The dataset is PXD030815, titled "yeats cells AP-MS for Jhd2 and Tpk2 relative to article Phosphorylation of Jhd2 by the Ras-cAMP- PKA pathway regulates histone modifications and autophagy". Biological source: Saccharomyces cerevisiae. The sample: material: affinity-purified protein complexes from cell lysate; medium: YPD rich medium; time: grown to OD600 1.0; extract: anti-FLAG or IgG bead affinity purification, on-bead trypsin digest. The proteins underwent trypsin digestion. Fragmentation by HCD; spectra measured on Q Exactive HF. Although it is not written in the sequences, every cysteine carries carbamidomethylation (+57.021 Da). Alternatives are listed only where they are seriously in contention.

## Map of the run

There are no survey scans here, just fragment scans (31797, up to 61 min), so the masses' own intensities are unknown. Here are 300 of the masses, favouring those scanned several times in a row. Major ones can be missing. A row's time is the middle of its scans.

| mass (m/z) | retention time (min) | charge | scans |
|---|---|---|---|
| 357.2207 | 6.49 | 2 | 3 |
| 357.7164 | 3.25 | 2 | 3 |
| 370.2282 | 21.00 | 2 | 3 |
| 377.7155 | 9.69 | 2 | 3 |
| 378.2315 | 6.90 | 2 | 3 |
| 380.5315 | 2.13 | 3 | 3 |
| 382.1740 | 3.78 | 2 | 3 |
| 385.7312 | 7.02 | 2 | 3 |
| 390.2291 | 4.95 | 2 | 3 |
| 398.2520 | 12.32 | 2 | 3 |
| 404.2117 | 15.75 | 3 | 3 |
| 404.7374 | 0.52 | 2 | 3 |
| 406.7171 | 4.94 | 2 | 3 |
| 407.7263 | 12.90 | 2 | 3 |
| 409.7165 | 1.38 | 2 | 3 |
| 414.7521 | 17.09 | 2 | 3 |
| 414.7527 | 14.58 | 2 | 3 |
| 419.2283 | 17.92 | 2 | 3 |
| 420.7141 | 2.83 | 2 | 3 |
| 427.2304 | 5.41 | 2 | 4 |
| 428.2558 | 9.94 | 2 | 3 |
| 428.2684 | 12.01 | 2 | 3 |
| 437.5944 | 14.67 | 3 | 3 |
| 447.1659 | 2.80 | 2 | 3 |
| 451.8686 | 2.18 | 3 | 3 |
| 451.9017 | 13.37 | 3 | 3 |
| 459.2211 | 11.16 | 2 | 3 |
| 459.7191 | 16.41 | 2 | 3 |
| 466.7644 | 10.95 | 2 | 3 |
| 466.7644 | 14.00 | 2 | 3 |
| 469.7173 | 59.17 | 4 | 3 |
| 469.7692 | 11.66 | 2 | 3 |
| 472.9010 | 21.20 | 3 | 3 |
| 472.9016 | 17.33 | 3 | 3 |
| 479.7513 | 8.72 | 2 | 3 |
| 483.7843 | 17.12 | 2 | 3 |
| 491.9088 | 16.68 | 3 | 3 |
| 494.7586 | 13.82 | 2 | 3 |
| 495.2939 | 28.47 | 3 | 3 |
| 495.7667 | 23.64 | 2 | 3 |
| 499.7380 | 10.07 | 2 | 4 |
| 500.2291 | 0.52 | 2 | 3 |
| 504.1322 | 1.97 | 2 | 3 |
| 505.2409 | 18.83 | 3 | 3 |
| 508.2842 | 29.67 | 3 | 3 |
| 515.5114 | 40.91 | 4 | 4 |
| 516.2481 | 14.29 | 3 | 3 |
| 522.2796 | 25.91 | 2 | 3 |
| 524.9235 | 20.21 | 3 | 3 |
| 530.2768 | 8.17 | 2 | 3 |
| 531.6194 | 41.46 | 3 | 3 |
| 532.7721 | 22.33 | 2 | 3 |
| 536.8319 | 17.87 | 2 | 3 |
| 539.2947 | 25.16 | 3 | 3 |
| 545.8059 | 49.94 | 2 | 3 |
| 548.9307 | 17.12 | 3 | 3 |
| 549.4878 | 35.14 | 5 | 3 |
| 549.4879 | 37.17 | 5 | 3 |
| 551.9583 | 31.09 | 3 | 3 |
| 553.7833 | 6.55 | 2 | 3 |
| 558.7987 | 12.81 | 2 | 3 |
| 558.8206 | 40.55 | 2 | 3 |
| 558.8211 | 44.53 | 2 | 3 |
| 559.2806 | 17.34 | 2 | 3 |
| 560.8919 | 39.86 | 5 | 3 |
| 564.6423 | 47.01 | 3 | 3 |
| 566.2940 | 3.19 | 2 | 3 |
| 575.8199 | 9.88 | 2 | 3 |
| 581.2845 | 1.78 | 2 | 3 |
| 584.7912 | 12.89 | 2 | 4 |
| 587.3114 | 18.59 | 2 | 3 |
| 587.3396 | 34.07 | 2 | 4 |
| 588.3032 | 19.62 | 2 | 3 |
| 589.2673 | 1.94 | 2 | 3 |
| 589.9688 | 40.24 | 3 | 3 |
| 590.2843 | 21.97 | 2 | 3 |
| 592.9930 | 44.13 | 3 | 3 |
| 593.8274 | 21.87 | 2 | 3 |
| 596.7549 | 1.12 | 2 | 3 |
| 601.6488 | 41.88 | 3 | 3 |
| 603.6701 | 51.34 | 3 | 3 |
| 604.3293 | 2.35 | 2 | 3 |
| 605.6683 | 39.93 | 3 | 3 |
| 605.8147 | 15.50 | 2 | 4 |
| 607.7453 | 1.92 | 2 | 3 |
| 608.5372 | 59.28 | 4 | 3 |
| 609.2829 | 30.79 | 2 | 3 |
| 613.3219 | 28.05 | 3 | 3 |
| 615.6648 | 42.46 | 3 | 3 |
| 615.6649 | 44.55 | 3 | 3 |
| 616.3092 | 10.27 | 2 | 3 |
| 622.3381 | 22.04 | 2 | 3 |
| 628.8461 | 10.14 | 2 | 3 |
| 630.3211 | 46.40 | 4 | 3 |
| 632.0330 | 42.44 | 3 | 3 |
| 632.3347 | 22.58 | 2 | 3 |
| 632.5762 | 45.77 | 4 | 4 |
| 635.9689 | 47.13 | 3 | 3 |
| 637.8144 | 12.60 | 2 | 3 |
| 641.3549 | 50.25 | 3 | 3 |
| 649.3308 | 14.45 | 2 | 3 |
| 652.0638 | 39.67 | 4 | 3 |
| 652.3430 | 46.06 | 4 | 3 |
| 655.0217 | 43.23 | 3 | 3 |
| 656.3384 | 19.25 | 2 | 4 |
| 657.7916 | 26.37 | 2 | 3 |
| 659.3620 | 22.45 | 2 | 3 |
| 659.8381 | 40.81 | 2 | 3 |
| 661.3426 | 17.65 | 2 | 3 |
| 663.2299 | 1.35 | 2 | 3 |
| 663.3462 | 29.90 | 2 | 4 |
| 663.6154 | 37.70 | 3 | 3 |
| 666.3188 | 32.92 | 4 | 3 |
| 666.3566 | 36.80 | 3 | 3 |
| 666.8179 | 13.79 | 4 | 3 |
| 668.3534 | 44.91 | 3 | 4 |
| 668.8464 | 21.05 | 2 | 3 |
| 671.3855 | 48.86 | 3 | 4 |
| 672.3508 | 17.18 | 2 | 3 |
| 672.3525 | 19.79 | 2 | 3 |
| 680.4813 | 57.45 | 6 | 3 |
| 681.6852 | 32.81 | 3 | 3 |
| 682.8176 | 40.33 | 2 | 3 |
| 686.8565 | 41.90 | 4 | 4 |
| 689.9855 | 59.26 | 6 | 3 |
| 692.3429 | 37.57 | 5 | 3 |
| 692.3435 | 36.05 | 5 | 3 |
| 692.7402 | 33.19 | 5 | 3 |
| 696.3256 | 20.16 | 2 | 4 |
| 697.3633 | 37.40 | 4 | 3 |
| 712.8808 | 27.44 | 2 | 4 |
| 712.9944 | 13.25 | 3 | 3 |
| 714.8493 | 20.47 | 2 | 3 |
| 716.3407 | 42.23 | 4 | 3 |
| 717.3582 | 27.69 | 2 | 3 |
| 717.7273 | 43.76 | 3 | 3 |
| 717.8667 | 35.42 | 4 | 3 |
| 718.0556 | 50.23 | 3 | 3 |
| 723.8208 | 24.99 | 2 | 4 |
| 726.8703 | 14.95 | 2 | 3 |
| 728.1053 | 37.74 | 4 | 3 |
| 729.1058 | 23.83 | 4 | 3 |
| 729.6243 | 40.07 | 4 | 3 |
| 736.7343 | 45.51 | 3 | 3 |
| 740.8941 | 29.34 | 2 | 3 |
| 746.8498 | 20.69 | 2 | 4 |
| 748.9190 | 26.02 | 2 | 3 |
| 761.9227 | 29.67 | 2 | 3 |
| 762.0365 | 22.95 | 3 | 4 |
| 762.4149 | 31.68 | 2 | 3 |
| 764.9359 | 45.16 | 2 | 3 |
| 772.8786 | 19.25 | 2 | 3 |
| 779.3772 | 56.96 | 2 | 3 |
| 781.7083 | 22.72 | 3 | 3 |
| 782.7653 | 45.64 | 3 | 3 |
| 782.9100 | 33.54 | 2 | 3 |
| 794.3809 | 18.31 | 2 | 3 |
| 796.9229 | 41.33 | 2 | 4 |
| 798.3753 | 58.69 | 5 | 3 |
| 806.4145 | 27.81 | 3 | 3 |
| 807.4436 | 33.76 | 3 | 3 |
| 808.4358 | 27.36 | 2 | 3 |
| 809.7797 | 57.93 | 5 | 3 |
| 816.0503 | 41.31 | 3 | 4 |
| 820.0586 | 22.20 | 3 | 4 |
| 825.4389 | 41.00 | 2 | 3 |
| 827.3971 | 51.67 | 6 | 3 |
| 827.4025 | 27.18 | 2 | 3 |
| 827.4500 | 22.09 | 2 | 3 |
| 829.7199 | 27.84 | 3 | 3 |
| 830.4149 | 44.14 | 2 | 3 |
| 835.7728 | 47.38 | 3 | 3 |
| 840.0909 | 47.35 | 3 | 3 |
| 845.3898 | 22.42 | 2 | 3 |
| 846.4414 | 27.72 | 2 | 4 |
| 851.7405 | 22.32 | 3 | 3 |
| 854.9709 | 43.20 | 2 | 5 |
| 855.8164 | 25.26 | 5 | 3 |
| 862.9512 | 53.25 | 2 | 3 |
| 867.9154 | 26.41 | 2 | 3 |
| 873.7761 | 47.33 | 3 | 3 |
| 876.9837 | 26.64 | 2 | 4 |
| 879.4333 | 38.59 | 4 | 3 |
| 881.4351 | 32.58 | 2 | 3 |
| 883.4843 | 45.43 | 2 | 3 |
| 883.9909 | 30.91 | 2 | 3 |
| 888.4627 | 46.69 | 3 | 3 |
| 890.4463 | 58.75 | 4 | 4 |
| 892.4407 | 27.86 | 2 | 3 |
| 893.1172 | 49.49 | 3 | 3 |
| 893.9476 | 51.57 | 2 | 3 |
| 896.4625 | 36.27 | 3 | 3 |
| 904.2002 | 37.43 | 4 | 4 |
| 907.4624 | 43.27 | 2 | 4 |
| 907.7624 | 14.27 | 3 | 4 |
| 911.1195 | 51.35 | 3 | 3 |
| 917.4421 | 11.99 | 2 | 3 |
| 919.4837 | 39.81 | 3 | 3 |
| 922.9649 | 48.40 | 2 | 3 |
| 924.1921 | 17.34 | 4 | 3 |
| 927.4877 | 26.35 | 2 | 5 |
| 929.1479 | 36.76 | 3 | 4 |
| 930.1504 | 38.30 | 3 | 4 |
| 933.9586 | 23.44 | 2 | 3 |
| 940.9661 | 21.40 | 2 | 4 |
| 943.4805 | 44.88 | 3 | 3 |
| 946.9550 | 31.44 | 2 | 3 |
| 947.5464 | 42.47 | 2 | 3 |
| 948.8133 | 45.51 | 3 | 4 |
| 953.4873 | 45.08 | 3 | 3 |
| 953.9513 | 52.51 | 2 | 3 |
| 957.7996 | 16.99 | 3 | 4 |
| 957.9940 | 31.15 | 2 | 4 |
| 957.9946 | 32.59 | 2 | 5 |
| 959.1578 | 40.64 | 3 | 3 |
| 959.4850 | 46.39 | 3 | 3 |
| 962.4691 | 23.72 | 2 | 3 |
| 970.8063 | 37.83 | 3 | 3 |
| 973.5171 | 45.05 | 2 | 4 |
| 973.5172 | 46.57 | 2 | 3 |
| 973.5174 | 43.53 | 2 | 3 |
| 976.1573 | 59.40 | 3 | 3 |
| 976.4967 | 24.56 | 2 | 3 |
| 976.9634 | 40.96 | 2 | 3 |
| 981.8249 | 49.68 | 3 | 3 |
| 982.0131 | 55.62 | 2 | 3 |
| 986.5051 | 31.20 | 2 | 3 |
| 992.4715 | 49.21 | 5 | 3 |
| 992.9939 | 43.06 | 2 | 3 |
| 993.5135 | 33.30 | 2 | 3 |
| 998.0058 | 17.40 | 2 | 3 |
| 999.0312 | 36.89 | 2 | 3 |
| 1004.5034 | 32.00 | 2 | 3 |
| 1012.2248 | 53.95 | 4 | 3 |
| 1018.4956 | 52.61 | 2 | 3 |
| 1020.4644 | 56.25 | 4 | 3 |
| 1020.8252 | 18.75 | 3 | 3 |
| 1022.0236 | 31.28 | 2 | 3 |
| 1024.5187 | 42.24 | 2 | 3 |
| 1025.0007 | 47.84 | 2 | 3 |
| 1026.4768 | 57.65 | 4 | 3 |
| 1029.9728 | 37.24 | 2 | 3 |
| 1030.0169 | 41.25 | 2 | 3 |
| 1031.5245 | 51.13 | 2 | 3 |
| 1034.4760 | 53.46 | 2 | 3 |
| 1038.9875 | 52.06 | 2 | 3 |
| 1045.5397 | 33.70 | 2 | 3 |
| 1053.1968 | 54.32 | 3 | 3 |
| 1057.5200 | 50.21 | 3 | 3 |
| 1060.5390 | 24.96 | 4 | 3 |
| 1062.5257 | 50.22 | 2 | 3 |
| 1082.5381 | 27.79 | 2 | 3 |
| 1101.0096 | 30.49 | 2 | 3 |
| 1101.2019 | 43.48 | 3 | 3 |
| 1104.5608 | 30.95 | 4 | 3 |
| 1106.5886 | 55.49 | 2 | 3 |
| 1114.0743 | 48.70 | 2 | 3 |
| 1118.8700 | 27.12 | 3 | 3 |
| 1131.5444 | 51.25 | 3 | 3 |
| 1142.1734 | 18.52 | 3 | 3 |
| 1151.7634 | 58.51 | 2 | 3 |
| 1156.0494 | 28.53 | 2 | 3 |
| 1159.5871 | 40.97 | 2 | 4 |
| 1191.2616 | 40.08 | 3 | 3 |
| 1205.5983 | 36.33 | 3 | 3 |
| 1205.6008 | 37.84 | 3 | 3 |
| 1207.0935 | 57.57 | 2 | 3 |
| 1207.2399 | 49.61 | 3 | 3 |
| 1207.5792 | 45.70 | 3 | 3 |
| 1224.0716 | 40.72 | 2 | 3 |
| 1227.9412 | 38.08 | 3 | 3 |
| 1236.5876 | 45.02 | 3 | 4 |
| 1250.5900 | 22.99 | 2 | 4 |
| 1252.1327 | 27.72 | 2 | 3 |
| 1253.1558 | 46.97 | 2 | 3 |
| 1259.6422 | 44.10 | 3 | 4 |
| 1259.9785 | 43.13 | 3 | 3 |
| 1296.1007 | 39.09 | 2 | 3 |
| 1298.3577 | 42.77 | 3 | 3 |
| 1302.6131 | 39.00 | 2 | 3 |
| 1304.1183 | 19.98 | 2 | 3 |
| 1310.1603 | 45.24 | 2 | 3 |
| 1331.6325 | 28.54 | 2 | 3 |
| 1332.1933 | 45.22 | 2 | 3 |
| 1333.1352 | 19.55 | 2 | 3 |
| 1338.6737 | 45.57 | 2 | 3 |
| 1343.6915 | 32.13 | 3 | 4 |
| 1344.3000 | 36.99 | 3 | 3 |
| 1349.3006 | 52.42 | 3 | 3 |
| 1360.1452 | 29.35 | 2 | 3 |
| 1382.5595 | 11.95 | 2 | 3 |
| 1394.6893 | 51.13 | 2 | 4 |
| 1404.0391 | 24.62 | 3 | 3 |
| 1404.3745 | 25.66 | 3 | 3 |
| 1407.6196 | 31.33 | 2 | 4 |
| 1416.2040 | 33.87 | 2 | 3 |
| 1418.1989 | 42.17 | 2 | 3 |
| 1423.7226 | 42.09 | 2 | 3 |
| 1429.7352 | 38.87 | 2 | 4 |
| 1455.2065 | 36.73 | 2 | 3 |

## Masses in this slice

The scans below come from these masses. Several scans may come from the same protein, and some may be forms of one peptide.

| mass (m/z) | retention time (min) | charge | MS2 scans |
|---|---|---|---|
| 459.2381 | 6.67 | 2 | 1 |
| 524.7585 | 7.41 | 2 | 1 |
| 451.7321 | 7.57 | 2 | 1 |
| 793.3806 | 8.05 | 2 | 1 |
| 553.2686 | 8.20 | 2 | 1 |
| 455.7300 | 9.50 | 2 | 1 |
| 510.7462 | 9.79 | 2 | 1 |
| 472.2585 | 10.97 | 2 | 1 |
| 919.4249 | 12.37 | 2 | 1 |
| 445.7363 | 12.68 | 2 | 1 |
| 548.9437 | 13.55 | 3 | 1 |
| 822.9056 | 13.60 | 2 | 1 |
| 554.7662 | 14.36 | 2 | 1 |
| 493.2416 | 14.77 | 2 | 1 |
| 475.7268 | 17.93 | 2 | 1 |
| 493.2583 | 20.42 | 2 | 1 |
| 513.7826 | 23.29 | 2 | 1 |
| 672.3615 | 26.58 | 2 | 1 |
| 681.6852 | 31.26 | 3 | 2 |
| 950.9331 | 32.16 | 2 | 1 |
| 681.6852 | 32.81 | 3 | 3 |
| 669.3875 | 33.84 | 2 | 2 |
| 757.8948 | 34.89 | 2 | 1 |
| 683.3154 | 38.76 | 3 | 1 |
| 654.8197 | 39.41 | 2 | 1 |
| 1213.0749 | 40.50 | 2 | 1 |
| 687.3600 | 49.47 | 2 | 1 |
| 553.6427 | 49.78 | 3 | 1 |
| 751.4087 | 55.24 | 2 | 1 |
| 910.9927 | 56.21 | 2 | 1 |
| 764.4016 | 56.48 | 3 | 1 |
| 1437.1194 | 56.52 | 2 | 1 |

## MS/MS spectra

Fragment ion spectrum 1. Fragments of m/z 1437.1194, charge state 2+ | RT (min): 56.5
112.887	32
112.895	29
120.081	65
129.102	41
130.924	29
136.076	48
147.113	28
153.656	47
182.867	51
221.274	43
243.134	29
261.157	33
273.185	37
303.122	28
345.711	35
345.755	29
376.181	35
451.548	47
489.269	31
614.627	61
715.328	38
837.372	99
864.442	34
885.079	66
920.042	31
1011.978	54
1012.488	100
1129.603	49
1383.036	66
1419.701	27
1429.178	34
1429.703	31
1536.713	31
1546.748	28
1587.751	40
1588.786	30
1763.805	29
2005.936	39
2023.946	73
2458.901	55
Identified fragments:
mz,ion
1012.488,y17 2+ 13C
120.081,imm. F
1011.978,y17 2+
136.076,imm. Y
129.102,y1-H2O
2005.936,y17-NH3
715.328,int PPYELD
376.181,y3
864.442,y7
261.157,y2
489.269,y4
1536.713,y13
243.134,b2
147.113,y1
Call: IEMDDSCPPYELDSEIDDLFLDNK, 0.90
Source protein: NAD-specific glutamate dehydrogenase (GDH2, P33327)

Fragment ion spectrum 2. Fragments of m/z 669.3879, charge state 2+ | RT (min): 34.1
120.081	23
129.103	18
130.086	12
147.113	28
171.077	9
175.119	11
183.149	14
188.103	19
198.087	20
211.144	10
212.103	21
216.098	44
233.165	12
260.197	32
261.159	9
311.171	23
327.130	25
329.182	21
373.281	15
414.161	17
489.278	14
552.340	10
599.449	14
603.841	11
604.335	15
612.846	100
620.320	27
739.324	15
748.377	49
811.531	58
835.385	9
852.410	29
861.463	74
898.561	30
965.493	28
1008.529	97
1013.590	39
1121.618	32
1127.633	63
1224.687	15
Identified fragments:
mz,ion
612.846,y11 2+
1127.633,y10
811.531,y7
1013.590,y9
260.197,y2
898.561,y8
852.410,b8
965.493,b9
147.113,y1
327.130,int PND
212.103,int PN
129.103,y1-H2O
414.161,int PNDS
1224.687,y11
739.324,b7
604.335,y11-NH3 2+
373.281,y3
599.449,y5
183.149,a2
130.086,y1-NH3
603.841,y11-H2O 2+
552.340,int PDLLI
211.144,b2
835.385,b8-NH3
Call: IPNDSPDLLILK, 0.99
Source protein: NAD-specific glutamate dehydrogenase (GDH2, P33327)

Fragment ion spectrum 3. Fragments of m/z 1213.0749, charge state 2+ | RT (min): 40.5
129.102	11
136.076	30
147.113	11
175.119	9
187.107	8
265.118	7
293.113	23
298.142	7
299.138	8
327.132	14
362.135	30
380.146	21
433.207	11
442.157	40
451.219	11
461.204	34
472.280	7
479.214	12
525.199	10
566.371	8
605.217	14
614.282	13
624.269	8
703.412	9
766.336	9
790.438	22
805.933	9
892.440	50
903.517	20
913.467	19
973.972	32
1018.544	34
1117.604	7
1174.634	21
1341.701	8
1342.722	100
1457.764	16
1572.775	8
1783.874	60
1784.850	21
Identified fragments:
mz,ion
1342.722,y13
1783.874,y17
892.440,y17 2+
442.157,int PNDD
1018.544,y9
461.204,b4-H2O
973.972,y18 2+
136.076,imm. Y
362.135,b3-H2O
293.113,b2
790.438,y7
380.146,b3
1174.634,y11
903.517,y8
327.132,int PND
479.214,b4
451.219,a4
129.102,y1-H2O
147.113,y1
624.269,b5-H2O
187.107,int SV
1572.775,y15
265.118,a2
1117.604,y10
Call: YESVYPNDDPAGVDISSQDLLK, 0.99
Source protein: NAD-specific glutamate dehydrogenase (GDH2, P33327)

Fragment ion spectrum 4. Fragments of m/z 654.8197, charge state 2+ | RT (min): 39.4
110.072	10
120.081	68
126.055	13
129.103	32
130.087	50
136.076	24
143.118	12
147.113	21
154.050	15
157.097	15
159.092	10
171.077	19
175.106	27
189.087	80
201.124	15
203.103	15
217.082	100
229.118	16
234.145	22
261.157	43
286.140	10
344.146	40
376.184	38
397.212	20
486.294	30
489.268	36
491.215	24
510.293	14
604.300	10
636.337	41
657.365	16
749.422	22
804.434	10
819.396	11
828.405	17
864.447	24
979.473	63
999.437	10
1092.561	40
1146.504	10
Against scan 1, this peptide measures about 1564.60 Da lighter. Recurring here: scan 1's y1, y2, y3, y4 and y7.
Identified fragments:
mz,ion
217.082,b2
189.087,a2
120.081,imm. F
979.473,y8
130.087,y1-NH3
261.157,y2
636.337,y5
344.146,int IDD
1092.561,y9
376.184,y3
489.268,y4
129.103,y1-H2O
864.447,y7
491.215,int DDLF
749.422,y6
147.113,y1
229.118,int ID
201.124,int ID-CO
Call: SEIDDLFLDNK, 0.99
Source protein: NAD-specific glutamate dehydrogenase (GDH2, P33327)

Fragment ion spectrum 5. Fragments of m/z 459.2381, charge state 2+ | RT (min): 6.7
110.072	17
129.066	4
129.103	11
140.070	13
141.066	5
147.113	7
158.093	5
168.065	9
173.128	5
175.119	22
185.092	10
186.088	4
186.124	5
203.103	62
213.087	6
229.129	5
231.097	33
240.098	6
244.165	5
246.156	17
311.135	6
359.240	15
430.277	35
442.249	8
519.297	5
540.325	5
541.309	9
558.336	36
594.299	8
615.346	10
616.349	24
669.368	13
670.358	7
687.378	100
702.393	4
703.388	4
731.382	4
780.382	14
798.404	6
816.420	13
Identified fragments:
mz,ion
687.378,y6
203.103,a2
558.336,y5
430.277,y4
231.097,b2
175.119,y1
246.156,y2
359.240,y3
816.420,y7
669.368,y6-H2O
541.309,y5-NH3
670.358,y6-NH3
213.087,b2-H2O
798.404,y7-H2O
158.093,y1-NH3
229.129,y2-NH3
Call: TEEQALAR, 0.99
Source protein: 6,7-dimethyl-8-ribityllumazine synthase (RIB4, P50861)

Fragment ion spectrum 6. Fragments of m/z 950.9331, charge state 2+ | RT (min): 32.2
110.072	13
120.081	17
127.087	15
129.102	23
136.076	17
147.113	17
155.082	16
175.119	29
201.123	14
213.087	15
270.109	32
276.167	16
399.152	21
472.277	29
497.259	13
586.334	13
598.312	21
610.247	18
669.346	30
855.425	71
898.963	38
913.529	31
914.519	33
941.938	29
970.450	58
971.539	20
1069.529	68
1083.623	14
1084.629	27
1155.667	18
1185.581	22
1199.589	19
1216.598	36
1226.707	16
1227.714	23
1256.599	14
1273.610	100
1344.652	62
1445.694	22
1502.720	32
Identified fragments:
mz,ion
1273.610,y11
855.425,y7
1069.529,y9
1344.652,y12
970.450,y8
1216.598,y10
270.109,b3
1502.720,y14
669.346,y6
175.119,y1
941.938,precursor-H2O 2+
1445.694,y13
598.312,y5
399.152,b4
610.247,b7-H2O
120.081,imm. F
155.082,b2
127.087,a2
213.087,int PD
110.072,imm. H
497.259,y4
Call: GPDEGTAGFVDWATNHAR, 0.99
Source protein: NAD-specific glutamate dehydrogenase (GDH2, P33327)

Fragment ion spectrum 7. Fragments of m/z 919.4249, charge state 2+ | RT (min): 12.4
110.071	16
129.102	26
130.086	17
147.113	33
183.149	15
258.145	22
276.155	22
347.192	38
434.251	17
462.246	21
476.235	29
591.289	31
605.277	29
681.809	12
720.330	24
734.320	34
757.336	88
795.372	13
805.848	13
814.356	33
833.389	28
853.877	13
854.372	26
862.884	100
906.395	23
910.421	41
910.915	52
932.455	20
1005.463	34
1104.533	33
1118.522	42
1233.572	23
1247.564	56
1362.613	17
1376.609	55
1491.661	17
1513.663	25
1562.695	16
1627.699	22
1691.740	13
Identified fragments:
mz,ion
862.884,y15 2+
757.336,y13 2+
1247.564,y11
1376.609,y12
910.915,precursor-NH3 2+
1118.522,y10
910.421,precursor-H2O 2+
347.192,y3
1005.463,b9
734.320,y6
814.356,y14 2+
147.113,y1
1104.533,b10
591.289,b5
476.235,y4
605.277,y5
833.389,y7
129.102,y1-H2O
854.372,y15-NH3 2+
1513.663,y13
720.330,b6
906.395,b8
1233.572,b11
1627.699,y14
276.155,y2
258.145,y2-H2O
462.246,b4
932.455,y8
1362.613,b12
130.086,y1-NH3
434.251,a4
1491.661,b13
110.071,imm. H
1562.695,b14
183.149,a2
853.877,y15-H2O 2+
1691.740,b15
805.848,y14-NH3 2+
681.809,b12 2+
Call: LPNHEEGEVVEEEAEK, 0.99
Source protein: Heat shock protein 78, mitochondrial (HSP78, P33416)

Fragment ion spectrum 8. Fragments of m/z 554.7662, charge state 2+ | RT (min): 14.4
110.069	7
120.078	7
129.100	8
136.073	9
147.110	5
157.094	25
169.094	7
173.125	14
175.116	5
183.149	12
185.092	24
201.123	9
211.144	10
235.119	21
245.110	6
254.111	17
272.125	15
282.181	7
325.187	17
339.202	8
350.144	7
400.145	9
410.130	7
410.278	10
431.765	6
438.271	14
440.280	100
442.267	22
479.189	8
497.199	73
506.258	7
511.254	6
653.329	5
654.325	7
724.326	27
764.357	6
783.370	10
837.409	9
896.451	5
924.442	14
Identified fragments:
mz,ion
497.199,y4
724.326,y7
185.092,b2
235.119,int PH
254.111,b3-H2O
325.187,int GGIP
272.125,b3
924.442,y9
183.149,int IP-CO
211.144,int IP
837.409,y8
400.145,y3
201.123,int SL
479.189,y4-H2O
350.144,int PHD
110.069,imm. H
511.254,y10 2+
Call: SPSLGGIPHDE, 0.99
Source protein: NAD-specific glutamate dehydrogenase (GDH2, P33327)

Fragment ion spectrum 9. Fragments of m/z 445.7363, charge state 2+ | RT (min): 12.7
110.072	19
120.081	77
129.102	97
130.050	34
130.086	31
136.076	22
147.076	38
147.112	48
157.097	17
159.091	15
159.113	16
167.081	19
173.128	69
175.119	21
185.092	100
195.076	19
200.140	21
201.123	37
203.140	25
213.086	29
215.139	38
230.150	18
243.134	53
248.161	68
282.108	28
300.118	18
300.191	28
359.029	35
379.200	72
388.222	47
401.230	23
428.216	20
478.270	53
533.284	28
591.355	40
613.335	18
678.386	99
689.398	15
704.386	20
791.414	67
Identified fragments:
mz,ion
185.092,a2
678.386,y6
129.102,y1-H2O
379.200,y3
173.128,int SL-CO
248.161,y2
478.270,y4
147.112,y1
388.222,y7 2+
591.355,y5
201.123,int SL
130.086,y1-NH3
213.086,b2
300.191,int SLV
282.108,b3-H2O
195.076,b2-H2O
300.118,b3
230.150,y2-H2O
Call: DPSLVMTK, 0.99
Source protein: NAD-specific glutamate dehydrogenase (GDH2, P33327)

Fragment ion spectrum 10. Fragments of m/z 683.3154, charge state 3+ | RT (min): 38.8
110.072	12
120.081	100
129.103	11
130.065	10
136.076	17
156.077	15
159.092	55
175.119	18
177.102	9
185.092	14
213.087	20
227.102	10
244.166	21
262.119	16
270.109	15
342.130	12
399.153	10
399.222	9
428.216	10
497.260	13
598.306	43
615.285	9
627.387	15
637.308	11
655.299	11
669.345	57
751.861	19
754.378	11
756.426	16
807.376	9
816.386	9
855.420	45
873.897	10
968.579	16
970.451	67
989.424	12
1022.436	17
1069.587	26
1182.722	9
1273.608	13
Relative to scan 6, the neutral mass is about 147.07 Da heavier. Shared peaks include that scan's y1, y4, y5, y6, y7, y8 and y11.
Identified fragments:
mz,ion
120.081,imm. F
970.451,y8
669.345,y6
159.092,imm. W
855.420,y7
598.306,y5
213.087,int PD
751.861,y14 2+
175.119,y1
270.109,int GPD
185.092,int PD-CO
1273.608,y11
497.260,y4
110.072,imm. H
342.130,int PDE
637.308,y11 2+
428.216,y7 2+
399.153,int GPDE
873.897,y16 2+
816.386,y15 2+
177.102,a2
615.285,y17 3+
807.376,y15-H2O 2+
Call: FGPDEGTAGFVDWATNHAR, 0.99
Source protein: NAD-specific glutamate dehydrogenase (GDH2, P33327)

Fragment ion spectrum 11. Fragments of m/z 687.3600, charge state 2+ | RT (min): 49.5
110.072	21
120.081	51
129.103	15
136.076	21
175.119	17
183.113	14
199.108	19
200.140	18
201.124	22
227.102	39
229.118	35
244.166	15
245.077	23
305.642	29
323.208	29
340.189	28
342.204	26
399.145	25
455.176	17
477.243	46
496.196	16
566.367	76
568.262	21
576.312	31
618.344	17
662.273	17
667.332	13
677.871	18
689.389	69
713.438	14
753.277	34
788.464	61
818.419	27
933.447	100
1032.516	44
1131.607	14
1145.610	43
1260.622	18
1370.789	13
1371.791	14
Identified fragments:
mz,ion
933.447,y8
1032.516,y9
1145.610,y10
229.118,b2
818.419,y7
342.204,b3
201.124,a2
1260.622,y11
175.119,y1
618.344,y5
667.332,b6-H2O
Call: IDLVDEACAVLR, 0.99
Source protein: Heat shock protein 78, mitochondrial (HSP78, P33416)

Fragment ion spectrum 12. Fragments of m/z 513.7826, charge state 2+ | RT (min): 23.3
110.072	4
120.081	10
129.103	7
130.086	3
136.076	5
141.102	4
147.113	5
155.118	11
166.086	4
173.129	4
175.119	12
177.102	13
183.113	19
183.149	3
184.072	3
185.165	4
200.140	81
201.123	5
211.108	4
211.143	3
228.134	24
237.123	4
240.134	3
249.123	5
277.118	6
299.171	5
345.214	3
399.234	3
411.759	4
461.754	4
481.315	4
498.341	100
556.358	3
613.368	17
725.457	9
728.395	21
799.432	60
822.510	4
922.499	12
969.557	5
Identified fragments:
mz,ion
498.341,y4
200.140,a2
799.432,y7
228.134,b2
728.395,y6
613.368,y5
175.119,y1
299.171,b3
211.108,b2-NH3
481.315,y4-NH3
211.143,int PL
183.149,int PL-CO
Call: NLADDPLLR, 0.99
Source protein: 1,4-alpha-glucan-branching enzyme (GLC3, P32775)

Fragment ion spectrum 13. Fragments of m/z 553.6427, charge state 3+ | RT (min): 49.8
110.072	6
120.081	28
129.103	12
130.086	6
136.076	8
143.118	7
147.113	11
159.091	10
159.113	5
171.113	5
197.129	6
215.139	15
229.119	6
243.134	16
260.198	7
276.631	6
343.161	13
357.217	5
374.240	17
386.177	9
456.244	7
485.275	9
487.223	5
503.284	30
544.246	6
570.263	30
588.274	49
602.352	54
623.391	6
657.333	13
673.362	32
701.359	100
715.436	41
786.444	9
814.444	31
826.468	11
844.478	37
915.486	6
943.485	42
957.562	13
Identified fragments:
mz,ion
701.359,b6
602.352,y5
588.274,b5
943.485,b8
715.436,y6
844.478,y7
673.362,a6
814.444,b7
570.263,b5-H2O
503.284,y4
374.240,y3
243.134,int LE
215.139,int TL
343.161,int VEN
957.562,y8
129.103,y1-H2O
826.468,y7-H2O
147.113,y1
786.444,a7
386.177,b3
485.275,y4-H2O
260.198,y2
456.244,int IVEN
915.486,a8
130.086,y1-NH3
197.129,int TL-H2O
229.119,int VE
357.217,y3-NH3
487.223,b4
Call: RNDTTLLEIVENLK isolated at M+1, 0.99
Source protein: NAD-specific glutamate dehydrogenase (GDH2, P33327)

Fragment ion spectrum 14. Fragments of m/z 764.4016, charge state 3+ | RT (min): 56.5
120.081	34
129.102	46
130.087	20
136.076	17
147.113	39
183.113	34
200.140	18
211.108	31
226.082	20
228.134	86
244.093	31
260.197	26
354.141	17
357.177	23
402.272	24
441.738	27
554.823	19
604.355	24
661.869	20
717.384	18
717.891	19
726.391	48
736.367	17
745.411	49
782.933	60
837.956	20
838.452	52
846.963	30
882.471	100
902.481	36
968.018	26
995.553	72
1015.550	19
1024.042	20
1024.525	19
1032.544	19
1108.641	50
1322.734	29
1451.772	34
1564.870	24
Identified fragments:
mz,ion
882.471,y8
228.134,b2
995.553,y9
782.933,y14 2+
838.452,y15-NH3 2+
1108.641,y10
745.411,y7
726.391,y13 2+
129.102,y1-H2O
147.113,y1
902.481,y16-NH3 2+
1451.772,y13
211.108,b2-NH3
244.093,int NE
846.963,y15 2+
1322.734,y12
441.738,y8 2+
260.197,y2
968.018,y17 2+
1564.870,y14
402.272,y4
604.355,y11 2+
357.177,b3
661.869,y12 2+
837.956,y15-H2O 2+
226.082,int NE-H2O
130.087,y1-NH3
554.823,y10 2+
1032.544,y18 2+
717.891,y13-H2O 2+ 13C
717.384,y13-H2O 2+
200.140,a2
Call: LNENQQLEDVLLHDVEAALK, 0.99
Source protein: NAD-specific glutamate dehydrogenase (GDH2, P33327)

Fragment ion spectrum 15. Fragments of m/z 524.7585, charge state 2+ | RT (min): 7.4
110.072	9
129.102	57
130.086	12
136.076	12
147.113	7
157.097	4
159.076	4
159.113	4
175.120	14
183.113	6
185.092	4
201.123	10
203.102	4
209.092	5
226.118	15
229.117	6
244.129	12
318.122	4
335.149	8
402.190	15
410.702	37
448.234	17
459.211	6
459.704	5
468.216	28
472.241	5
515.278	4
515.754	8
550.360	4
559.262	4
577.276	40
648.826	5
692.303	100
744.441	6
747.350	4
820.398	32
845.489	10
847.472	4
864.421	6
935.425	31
Identified fragments:
mz,ion
692.303,y5
577.276,y4
410.702,y6 2+
820.398,y6
935.425,y7
468.216,y7 2+
448.234,y3
402.190,y6-NH3 2+
175.120,y1
244.129,int DK
201.123,a2
515.754,precursor-H2O 2+
335.149,y2
459.211,y7-H2O 2+
229.117,b2
472.241,b4
459.704,y7-NH3 2+
318.122,y2-NH3
559.262,y4-H2O
Call: LDKDELCR, 0.99
Source protein: NAD-specific glutamate dehydrogenase (GDH2, P33327)

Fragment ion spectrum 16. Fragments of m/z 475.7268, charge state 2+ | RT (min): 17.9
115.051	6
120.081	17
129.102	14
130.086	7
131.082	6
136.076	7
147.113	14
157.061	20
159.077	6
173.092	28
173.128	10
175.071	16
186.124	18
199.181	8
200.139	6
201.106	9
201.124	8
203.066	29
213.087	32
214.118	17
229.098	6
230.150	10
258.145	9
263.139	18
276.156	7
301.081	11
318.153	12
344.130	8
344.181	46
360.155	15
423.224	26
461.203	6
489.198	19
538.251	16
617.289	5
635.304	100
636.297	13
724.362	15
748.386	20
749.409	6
Identified fragments:
mz,ion
635.304,y5
213.087,int PD
203.066,b2
423.224,y3
748.386,y6
489.198,int PDFE
120.081,imm. F
175.071,a2
538.251,y4
360.155,int PDF
129.102,y1-H2O
147.113,y1
318.153,y5 2+
258.145,y2-H2O
276.156,y2
130.086,y1-NH3
617.289,y5-H2O
Call: SDLPDFEK, 0.99
Source protein: Large ribosomal subunit protein uL10 (RPP0, P05317)

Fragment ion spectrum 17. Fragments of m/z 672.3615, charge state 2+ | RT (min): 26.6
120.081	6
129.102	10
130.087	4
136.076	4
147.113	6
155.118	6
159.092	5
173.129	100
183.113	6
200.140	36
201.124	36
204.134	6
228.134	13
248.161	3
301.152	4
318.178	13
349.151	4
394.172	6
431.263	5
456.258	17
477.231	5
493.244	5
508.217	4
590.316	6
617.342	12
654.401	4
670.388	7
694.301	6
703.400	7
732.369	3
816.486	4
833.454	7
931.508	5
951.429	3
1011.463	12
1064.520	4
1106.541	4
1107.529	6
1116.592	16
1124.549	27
Identified fragments:
mz,ion
200.140,a2
1116.592,y10
228.134,b2
129.102,y1-H2O
703.400,y6
590.316,y5
147.113,y1
477.231,y4
931.508,y8
816.486,y7
130.087,y1-NH3
248.161,y2
Call: NIGQDILLNDTK, 0.99
Source protein: Heat shock protein 78, mitochondrial (HSP78, P33416)

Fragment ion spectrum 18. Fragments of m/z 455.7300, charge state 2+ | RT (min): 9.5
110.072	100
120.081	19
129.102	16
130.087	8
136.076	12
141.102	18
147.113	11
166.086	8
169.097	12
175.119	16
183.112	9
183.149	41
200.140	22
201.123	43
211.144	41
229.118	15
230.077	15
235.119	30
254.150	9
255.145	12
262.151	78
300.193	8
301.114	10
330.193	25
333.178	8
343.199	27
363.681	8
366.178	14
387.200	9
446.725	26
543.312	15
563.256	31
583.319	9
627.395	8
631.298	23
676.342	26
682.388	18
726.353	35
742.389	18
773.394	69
Identified fragments:
mz,ion
110.072,imm. H
262.151,y2
773.394,y6
183.149,int PL-CO
211.144,int PL
563.256,y4
235.119,b2
676.342,y5
446.725,precursor-H2O 2+
330.193,b3-H2O
631.298,b5-H2O
175.119,y1
387.200,y6 2+
Call: HPLWDSR, 0.98
Source protein: 1,4-alpha-glucan-branching enzyme (GLC3, P32775)

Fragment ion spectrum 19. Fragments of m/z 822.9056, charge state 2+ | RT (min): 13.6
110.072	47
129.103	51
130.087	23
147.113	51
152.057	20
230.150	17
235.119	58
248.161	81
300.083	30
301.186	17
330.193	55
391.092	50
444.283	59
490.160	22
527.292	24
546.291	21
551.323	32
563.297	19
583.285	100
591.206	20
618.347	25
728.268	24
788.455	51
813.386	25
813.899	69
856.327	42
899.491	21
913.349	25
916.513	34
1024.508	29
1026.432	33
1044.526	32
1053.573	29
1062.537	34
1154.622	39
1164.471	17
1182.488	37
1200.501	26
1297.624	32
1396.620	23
Identified fragments:
mz,ion
583.285,y5
813.899,precursor-H2O 2+
235.119,b2
330.193,b3-H2O
129.103,y1-H2O
147.113,y1
110.072,imm. H
1062.537,b10
1044.526,b10-H2O
1297.624,y12
130.087,y1-NH3
Call: HPLPNGDFAIPHDSK, 0.65
Source protein: 1,4-alpha-glucan-branching enzyme (GLC3, P32775), if the peptide is right

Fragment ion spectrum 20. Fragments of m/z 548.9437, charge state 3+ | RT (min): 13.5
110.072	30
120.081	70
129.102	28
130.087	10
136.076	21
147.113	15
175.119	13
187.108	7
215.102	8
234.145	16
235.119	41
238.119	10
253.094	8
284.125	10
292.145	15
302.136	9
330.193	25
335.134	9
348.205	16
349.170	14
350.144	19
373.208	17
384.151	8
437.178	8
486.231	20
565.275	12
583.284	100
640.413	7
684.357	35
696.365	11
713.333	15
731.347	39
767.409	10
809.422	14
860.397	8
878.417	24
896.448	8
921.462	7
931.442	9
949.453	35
Identified fragments:
mz,ion
583.284,y5
120.081,imm. F
235.119,b2
731.347,b7
949.453,b9
110.072,imm. H
129.102,y1-H2O
330.193,b3-H2O
878.417,b8
486.231,y4
350.144,int PHD
234.145,y2
348.205,b3
713.333,b7-H2O
292.145,y5 2+
147.113,y1
349.170,y3
565.275,y5-H2O
696.365,y6
130.087,y1-NH3
767.409,y7
931.442,b9-H2O
253.094,int HD
437.178,int PHDS
860.397,b8-H2O
384.151,int PNGD
921.462,a9
Call: HPLPNGDFAIPHDSK, 0.99
Source protein: 1,4-alpha-glucan-branching enzyme (GLC3, P32775)

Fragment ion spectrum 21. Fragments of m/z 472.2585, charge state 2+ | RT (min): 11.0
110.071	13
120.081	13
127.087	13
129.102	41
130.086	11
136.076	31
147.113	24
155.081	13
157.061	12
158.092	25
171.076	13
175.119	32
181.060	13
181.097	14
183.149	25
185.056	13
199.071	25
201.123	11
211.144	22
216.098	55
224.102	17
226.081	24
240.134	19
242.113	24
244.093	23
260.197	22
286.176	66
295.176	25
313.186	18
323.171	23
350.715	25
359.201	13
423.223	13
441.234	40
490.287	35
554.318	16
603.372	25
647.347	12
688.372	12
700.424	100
Identified fragments:
mz,ion
700.424,y6
216.098,a2
129.102,y1-H2O
441.234,int EPLT
490.287,y4
350.715,y6 2+
603.372,y5
226.081,b2-H2O
147.113,y1
244.093,b2
260.197,y2
554.318,int PLTEI
130.086,y1-NH3
Call: NEPLTEIK, 0.99
Source protein: Large ribosomal subunit protein uL10 (RPP0, P05317)

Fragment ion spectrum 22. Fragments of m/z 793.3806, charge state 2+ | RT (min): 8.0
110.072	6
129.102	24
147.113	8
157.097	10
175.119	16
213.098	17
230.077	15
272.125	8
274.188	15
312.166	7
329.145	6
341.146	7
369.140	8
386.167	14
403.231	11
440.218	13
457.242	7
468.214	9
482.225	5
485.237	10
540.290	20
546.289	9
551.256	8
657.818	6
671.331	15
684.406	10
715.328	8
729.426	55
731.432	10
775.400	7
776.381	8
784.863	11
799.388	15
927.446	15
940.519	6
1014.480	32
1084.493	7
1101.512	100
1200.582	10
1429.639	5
Identified fragments:
mz,ion
1101.512,y9
1014.480,y8
129.102,a2
540.290,y4
175.119,y1
927.446,y7
671.331,y5
230.077,int DN
799.388,y6
274.188,y2
386.167,b4
403.231,y3
784.863,precursor-NH3 2+
157.097,b2
1200.582,y10
485.237,b5
468.214,b5-NH3
369.140,b4-NH3
715.328,y12 2+
551.256,y9 2+
272.125,b3
457.242,a5
1084.493,y9-NH3
110.072,imm. H
329.145,int VDN
657.818,y11 2+
1429.639,y12
Call: GVDNVSSQQMHEVR, 0.90
Source protein: Large ribosomal subunit protein uL10 (RPP0, P05317)

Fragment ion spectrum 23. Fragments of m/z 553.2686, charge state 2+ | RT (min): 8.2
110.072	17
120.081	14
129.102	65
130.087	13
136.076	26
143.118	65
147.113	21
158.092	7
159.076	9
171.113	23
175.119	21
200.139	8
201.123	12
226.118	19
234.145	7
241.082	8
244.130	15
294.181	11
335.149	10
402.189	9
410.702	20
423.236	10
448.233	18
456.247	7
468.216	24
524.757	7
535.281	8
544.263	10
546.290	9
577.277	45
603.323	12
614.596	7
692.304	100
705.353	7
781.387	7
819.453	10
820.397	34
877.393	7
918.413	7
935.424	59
Relative to scan 15, this peptide measures about 57.02 Da heavier. Shared peaks include that scan's y2, y3, y4, y5, y6, y6 2+, y7 and y7 2+.
Identified fragments:
mz,ion
692.304,y5
143.118,a2
935.424,y7
577.277,y4
820.397,y6
468.216,y7 2+
171.113,b2
175.119,y1
410.702,y6 2+
448.233,y3
244.130,int DK
335.149,y2
544.263,precursor-H2O 2+
402.189,y6-NH3 2+
158.092,y1-NH3
524.757,y8 2+
Call: GLDKDELCR, 0.99
Source protein: NAD-specific glutamate dehydrogenase (GDH2, P33327)

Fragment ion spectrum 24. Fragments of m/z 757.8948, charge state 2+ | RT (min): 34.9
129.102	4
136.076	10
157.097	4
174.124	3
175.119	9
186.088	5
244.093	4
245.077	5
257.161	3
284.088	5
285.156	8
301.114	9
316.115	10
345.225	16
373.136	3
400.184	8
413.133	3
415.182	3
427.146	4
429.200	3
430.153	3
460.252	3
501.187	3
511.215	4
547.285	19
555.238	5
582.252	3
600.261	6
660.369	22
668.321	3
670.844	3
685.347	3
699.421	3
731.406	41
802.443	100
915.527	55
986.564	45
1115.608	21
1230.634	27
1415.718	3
Identified fragments:
mz,ion
802.443,y8
915.527,y9
986.564,y10
731.406,y7
1230.634,y12
660.369,y6
1115.608,y11
547.285,y5
345.225,y3
316.115,int DEA
301.114,int GQD
175.119,y1
400.184,b4
285.156,b3
600.261,b6
186.088,int GQ
245.077,int DE
244.093,int QD
129.102,a2
157.097,b2
511.215,b5-H2O
582.252,b6-H2O
670.844,y13-H2O 2+
460.252,y4
429.200,int DEAI
1415.718,y14
257.161,a3
373.136,int QDE
Call: VGQDEAIAAISDAVR, 0.99
Source protein: Heat shock protein 78, mitochondrial (HSP78, P33416)

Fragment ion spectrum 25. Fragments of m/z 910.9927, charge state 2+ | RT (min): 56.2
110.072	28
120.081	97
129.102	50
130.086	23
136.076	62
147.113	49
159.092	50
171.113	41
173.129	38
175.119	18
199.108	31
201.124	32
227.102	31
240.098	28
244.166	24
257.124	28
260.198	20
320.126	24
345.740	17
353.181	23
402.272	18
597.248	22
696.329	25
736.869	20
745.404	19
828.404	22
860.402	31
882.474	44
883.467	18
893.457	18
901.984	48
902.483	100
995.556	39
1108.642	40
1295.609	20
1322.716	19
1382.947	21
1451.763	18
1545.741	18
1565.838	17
Relative to scan 14, the neutral mass is about 470.21 Da lighter. The peaks in common include that scan's y2, y4, y7, y8, y9, y10, y12 and y13.
Identified fragments:
mz,ion
902.483,precursor-NH3 2+
129.102,y1-H2O
147.113,y1
901.984,precursor-H2O 2+
882.474,y8
1108.642,y10
995.556,y9
110.072,imm. H
240.098,b2-NH3
257.124,b2
696.329,b6-NH3
353.181,b3-NH3
130.086,y1-NH3
597.248,b5-NH3
736.869,b13-H2O 2+
260.198,y2
745.404,y7
1322.716,y12
1451.763,y13
402.272,y4
Call: QQLEDVLLHDVEAALK, 0.99
Source protein: NAD-specific glutamate dehydrogenase (GDH2, P33327)

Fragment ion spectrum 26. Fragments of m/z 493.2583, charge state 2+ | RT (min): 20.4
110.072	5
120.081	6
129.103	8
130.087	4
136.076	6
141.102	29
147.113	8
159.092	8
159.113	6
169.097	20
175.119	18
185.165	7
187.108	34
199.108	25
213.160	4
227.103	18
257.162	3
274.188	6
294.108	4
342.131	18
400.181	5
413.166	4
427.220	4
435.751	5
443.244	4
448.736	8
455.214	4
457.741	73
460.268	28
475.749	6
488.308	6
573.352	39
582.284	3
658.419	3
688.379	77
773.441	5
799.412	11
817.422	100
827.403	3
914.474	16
Identified fragments:
mz,ion
817.422,y6
688.379,y5
457.741,y7 2+
573.352,y4
141.102,a2
460.268,y3
199.108,int PE-CO
169.097,b2
175.119,y1
227.103,int PE
342.131,int PED
914.474,y7
799.412,y6-H2O
448.736,y7-H2O 2+
159.092,imm. W
274.188,y2
443.244,y3-NH3
413.166,b4
455.214,int PEDI
257.162,y2-NH3
Call: APEDIWVR, 0.99
Source protein: Large ribosomal subunit protein uL10 (RPP0, P05317)

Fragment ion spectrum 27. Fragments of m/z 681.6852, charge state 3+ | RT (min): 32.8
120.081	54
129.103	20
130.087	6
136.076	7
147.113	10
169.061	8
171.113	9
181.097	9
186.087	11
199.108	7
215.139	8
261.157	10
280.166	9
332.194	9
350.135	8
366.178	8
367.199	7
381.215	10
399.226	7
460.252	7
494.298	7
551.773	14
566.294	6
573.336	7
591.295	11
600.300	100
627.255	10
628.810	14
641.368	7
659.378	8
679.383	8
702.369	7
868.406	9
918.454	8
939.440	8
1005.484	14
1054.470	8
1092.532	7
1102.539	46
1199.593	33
Identified fragments:
mz,ion
600.300,y10 2+
120.081,imm. F
1102.539,y9
1199.593,y10
129.103,y1-H2O
551.773,y9 2+
591.295,y10-H2O 2+
147.113,y1
679.383,b7-H2O
136.076,imm. Y
566.294,b6-H2O
130.087,y1-NH3
Call: QPALSSIFPMCSSTYLLK, 0.60
Source protein: Putative uncharacterized protein YBR226C (YBR226C, P38322), if the peptide is right

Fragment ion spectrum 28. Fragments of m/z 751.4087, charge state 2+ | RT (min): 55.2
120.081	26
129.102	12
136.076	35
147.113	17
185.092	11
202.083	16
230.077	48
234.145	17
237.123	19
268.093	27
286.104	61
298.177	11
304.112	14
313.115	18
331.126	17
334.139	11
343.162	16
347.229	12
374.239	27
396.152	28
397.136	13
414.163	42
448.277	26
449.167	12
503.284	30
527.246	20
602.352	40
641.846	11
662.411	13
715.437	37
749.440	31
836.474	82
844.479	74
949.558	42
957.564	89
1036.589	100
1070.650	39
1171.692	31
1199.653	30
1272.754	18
Identified fragments:
mz,ion
957.564,y8
844.479,y7
230.077,b2
414.163,b4-H2O
602.352,y5
1070.650,y9
715.437,y6
1171.692,y10
503.284,y4
374.239,y3
527.246,b5-H2O
313.115,b3-H2O
1272.754,y11
331.126,b3
147.113,y1
202.083,a2
343.162,int VEN
129.102,y1-H2O
Call: NDTTLLEIVENLK, 0.99
Source protein: NAD-specific glutamate dehydrogenase (GDH2, P33327)

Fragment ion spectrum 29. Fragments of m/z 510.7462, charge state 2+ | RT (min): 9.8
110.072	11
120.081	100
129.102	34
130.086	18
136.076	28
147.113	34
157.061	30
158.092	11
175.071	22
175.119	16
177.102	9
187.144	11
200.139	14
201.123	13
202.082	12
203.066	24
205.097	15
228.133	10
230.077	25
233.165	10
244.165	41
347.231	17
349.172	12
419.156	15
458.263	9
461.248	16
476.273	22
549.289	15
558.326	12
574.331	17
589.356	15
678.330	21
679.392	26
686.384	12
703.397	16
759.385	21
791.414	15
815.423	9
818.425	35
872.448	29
Identified fragments:
mz,ion
818.425,y7
129.102,y1-H2O
147.113,y1
203.066,b2
175.071,a2
476.273,y4
130.086,y1-NH3
347.231,y3
703.397,y6
589.356,y5
458.263,y4-H2O
Call: SDDNIESIK, 0.90
Source protein: Uridylate kinase (URA6, P15700)

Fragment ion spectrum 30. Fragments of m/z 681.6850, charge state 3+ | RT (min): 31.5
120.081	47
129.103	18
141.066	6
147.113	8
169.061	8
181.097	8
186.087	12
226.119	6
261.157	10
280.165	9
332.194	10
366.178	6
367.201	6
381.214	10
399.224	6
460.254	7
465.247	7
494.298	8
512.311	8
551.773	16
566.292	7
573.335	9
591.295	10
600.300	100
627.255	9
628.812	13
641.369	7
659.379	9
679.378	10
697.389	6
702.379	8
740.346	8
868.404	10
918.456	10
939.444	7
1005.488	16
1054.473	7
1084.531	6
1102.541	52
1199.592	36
Identified fragments:
mz,ion
600.300,y10 2+
1102.541,y9
120.081,imm. F
1199.592,y10
129.103,y1-H2O
551.773,y9 2+
679.378,b7-H2O
591.295,y10-H2O 2+
147.113,y1
566.292,b6-H2O
226.119,b2
1084.531,y9-H2O
697.389,b7
Call: QPALSSIFPMCSSTYLLK, 0.90
Source protein: Putative uncharacterized protein YBR226C (YBR226C, P38322)

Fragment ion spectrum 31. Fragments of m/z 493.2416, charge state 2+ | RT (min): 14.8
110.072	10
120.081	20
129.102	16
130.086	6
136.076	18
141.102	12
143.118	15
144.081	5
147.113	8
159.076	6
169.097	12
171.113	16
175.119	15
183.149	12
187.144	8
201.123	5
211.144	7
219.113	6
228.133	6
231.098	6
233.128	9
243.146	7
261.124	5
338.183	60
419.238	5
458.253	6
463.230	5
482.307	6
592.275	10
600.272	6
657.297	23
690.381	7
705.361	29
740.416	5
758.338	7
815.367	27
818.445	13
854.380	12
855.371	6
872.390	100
Identified fragments:
mz,ion
872.390,y8
338.183,y2
815.367,y7
657.297,y5
120.081,imm. F
136.076,imm. Y
171.113,b2
175.119,y1
143.118,a2
854.380,y8-H2O
758.338,y6
228.133,b3
159.076,int GT
600.272,y4
855.371,y8-NH3
Call: IGGTGFDYR, 0.99
Source protein: 1,4-alpha-glucan-branching enzyme (GLC3, P32775)

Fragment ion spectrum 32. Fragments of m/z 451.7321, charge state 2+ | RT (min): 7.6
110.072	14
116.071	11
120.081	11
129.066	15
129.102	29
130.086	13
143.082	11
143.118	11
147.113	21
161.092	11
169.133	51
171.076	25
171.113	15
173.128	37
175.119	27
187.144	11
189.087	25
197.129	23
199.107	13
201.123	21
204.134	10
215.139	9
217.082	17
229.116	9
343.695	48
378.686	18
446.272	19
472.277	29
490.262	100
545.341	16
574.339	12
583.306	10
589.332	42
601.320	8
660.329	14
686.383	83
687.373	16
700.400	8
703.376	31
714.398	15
Identified fragments:
mz,ion
490.262,y4
686.383,y6
343.695,y6 2+
589.332,y5
175.119,y1
189.087,a2
217.082,b2
Call: TDPVSVER, 0.98
Source protein: Heat shock protein 78, mitochondrial (HSP78, P33416)

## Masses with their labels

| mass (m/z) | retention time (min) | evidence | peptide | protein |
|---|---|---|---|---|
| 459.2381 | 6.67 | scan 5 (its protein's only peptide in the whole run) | TEEQALAR | RIB4 (rests on one peptide) |
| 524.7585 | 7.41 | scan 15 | LDKDELCR | GDH2 |
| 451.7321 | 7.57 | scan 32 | TDPVSVER | HSP78 |
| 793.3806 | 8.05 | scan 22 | GVDNVSSQQMHEVR | RPP0 |
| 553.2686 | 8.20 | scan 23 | GLDKDELCR | GDH2 |
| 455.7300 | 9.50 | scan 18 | HPLWDSR | GLC3 |
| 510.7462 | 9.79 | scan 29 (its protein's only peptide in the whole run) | SDDNIESIK | URA6 (rests on one peptide) |
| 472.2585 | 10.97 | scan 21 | NEPLTEIK | RPP0 |
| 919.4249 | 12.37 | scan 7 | LPNHEEGEVVEEEAEK | HSP78 |
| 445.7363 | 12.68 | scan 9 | DPSLVMTK | GDH2 |
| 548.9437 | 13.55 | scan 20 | HPLPNGDFAIPHDSK | GLC3 |
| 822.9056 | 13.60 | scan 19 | HPLPNGDFAIPHDSK (uncertain) | GLC3, if the peptide is right |
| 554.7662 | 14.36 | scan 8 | SPSLGGIPHDE | GDH2 |
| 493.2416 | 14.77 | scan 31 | IGGTGFDYR | GLC3 |
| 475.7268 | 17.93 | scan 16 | SDLPDFEK | RPP0 |
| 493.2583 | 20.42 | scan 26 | APEDIWVR | RPP0 |
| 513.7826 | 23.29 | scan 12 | NLADDPLLR | GLC3 |
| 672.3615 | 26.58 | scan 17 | NIGQDILLNDTK | HSP78 |
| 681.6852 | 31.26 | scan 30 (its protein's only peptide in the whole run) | QPALSSIFPMCSSTYLLK | YBR226C (rests on one peptide) |
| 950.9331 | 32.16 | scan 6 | GPDEGTAGFVDWATNHAR | GDH2 |
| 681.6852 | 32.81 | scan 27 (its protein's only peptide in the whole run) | QPALSSIFPMCSSTYLLK (uncertain) | YBR226C, if the peptide is right (rests on one peptide) |
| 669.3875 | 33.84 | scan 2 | IPNDSPDLLILK | GDH2 |
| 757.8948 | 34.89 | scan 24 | VGQDEAIAAISDAVR | HSP78 |
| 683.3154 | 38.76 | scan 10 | FGPDEGTAGFVDWATNHAR | GDH2 |
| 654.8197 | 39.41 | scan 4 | SEIDDLFLDNK | GDH2 |
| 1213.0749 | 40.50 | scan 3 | YESVYPNDDPAGVDISSQDLLK | GDH2 |
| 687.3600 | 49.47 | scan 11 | IDLVDEACAVLR | HSP78 |
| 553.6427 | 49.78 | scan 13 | RNDTTLLEIVENLK isolated at M+1 | GDH2 |
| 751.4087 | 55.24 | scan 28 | NDTTLLEIVENLK | GDH2 |
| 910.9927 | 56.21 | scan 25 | QQLEDVLLHDVEAALK | GDH2 |
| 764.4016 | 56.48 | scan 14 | LNENQQLEDVLLHDVEAALK | GDH2 |
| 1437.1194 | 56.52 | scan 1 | IEMDDSCPPYELDSEIDDLFLDNK | GDH2 |

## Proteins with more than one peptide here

- Scans 1, 2, 3, 4, 6, 8, 9, 10, 13, 14, 15, 23, 25 and 28: 14 peptides of NAD-specific glutamate dehydrogenase (GDH2, P33327). These scans cover residues 170-193, 216-237, 338-357, 420-433, 506-517, 544-551, 677-695, 710-720 and 787-795 of its 1092 residues.
- Scans 7, 11, 17, 24 and 32: 5 peptides of Heat shock protein 78, mitochondrial (HSP78, P33416). These scans cover residues 326-337, 368-375, 507-521, 655-666 and 796-811 of its 811 residues.
- Scans 12, 18, 20 and 31: 4 peptides of 1,4-alpha-glucan-branching enzyme (GLC3, P32775). These scans cover residues 115-129, 318-324, 431-439 and 573-581 of its 704 residues. Scan 19 may belong here too.
- Scans 16, 21, 22 and 26: 4 peptides of Large ribosomal subunit protein uL10 (RPP0, P05317). These scans cover residues 29-42, 68-75, 90-97 and 115-122 of its 312 residues.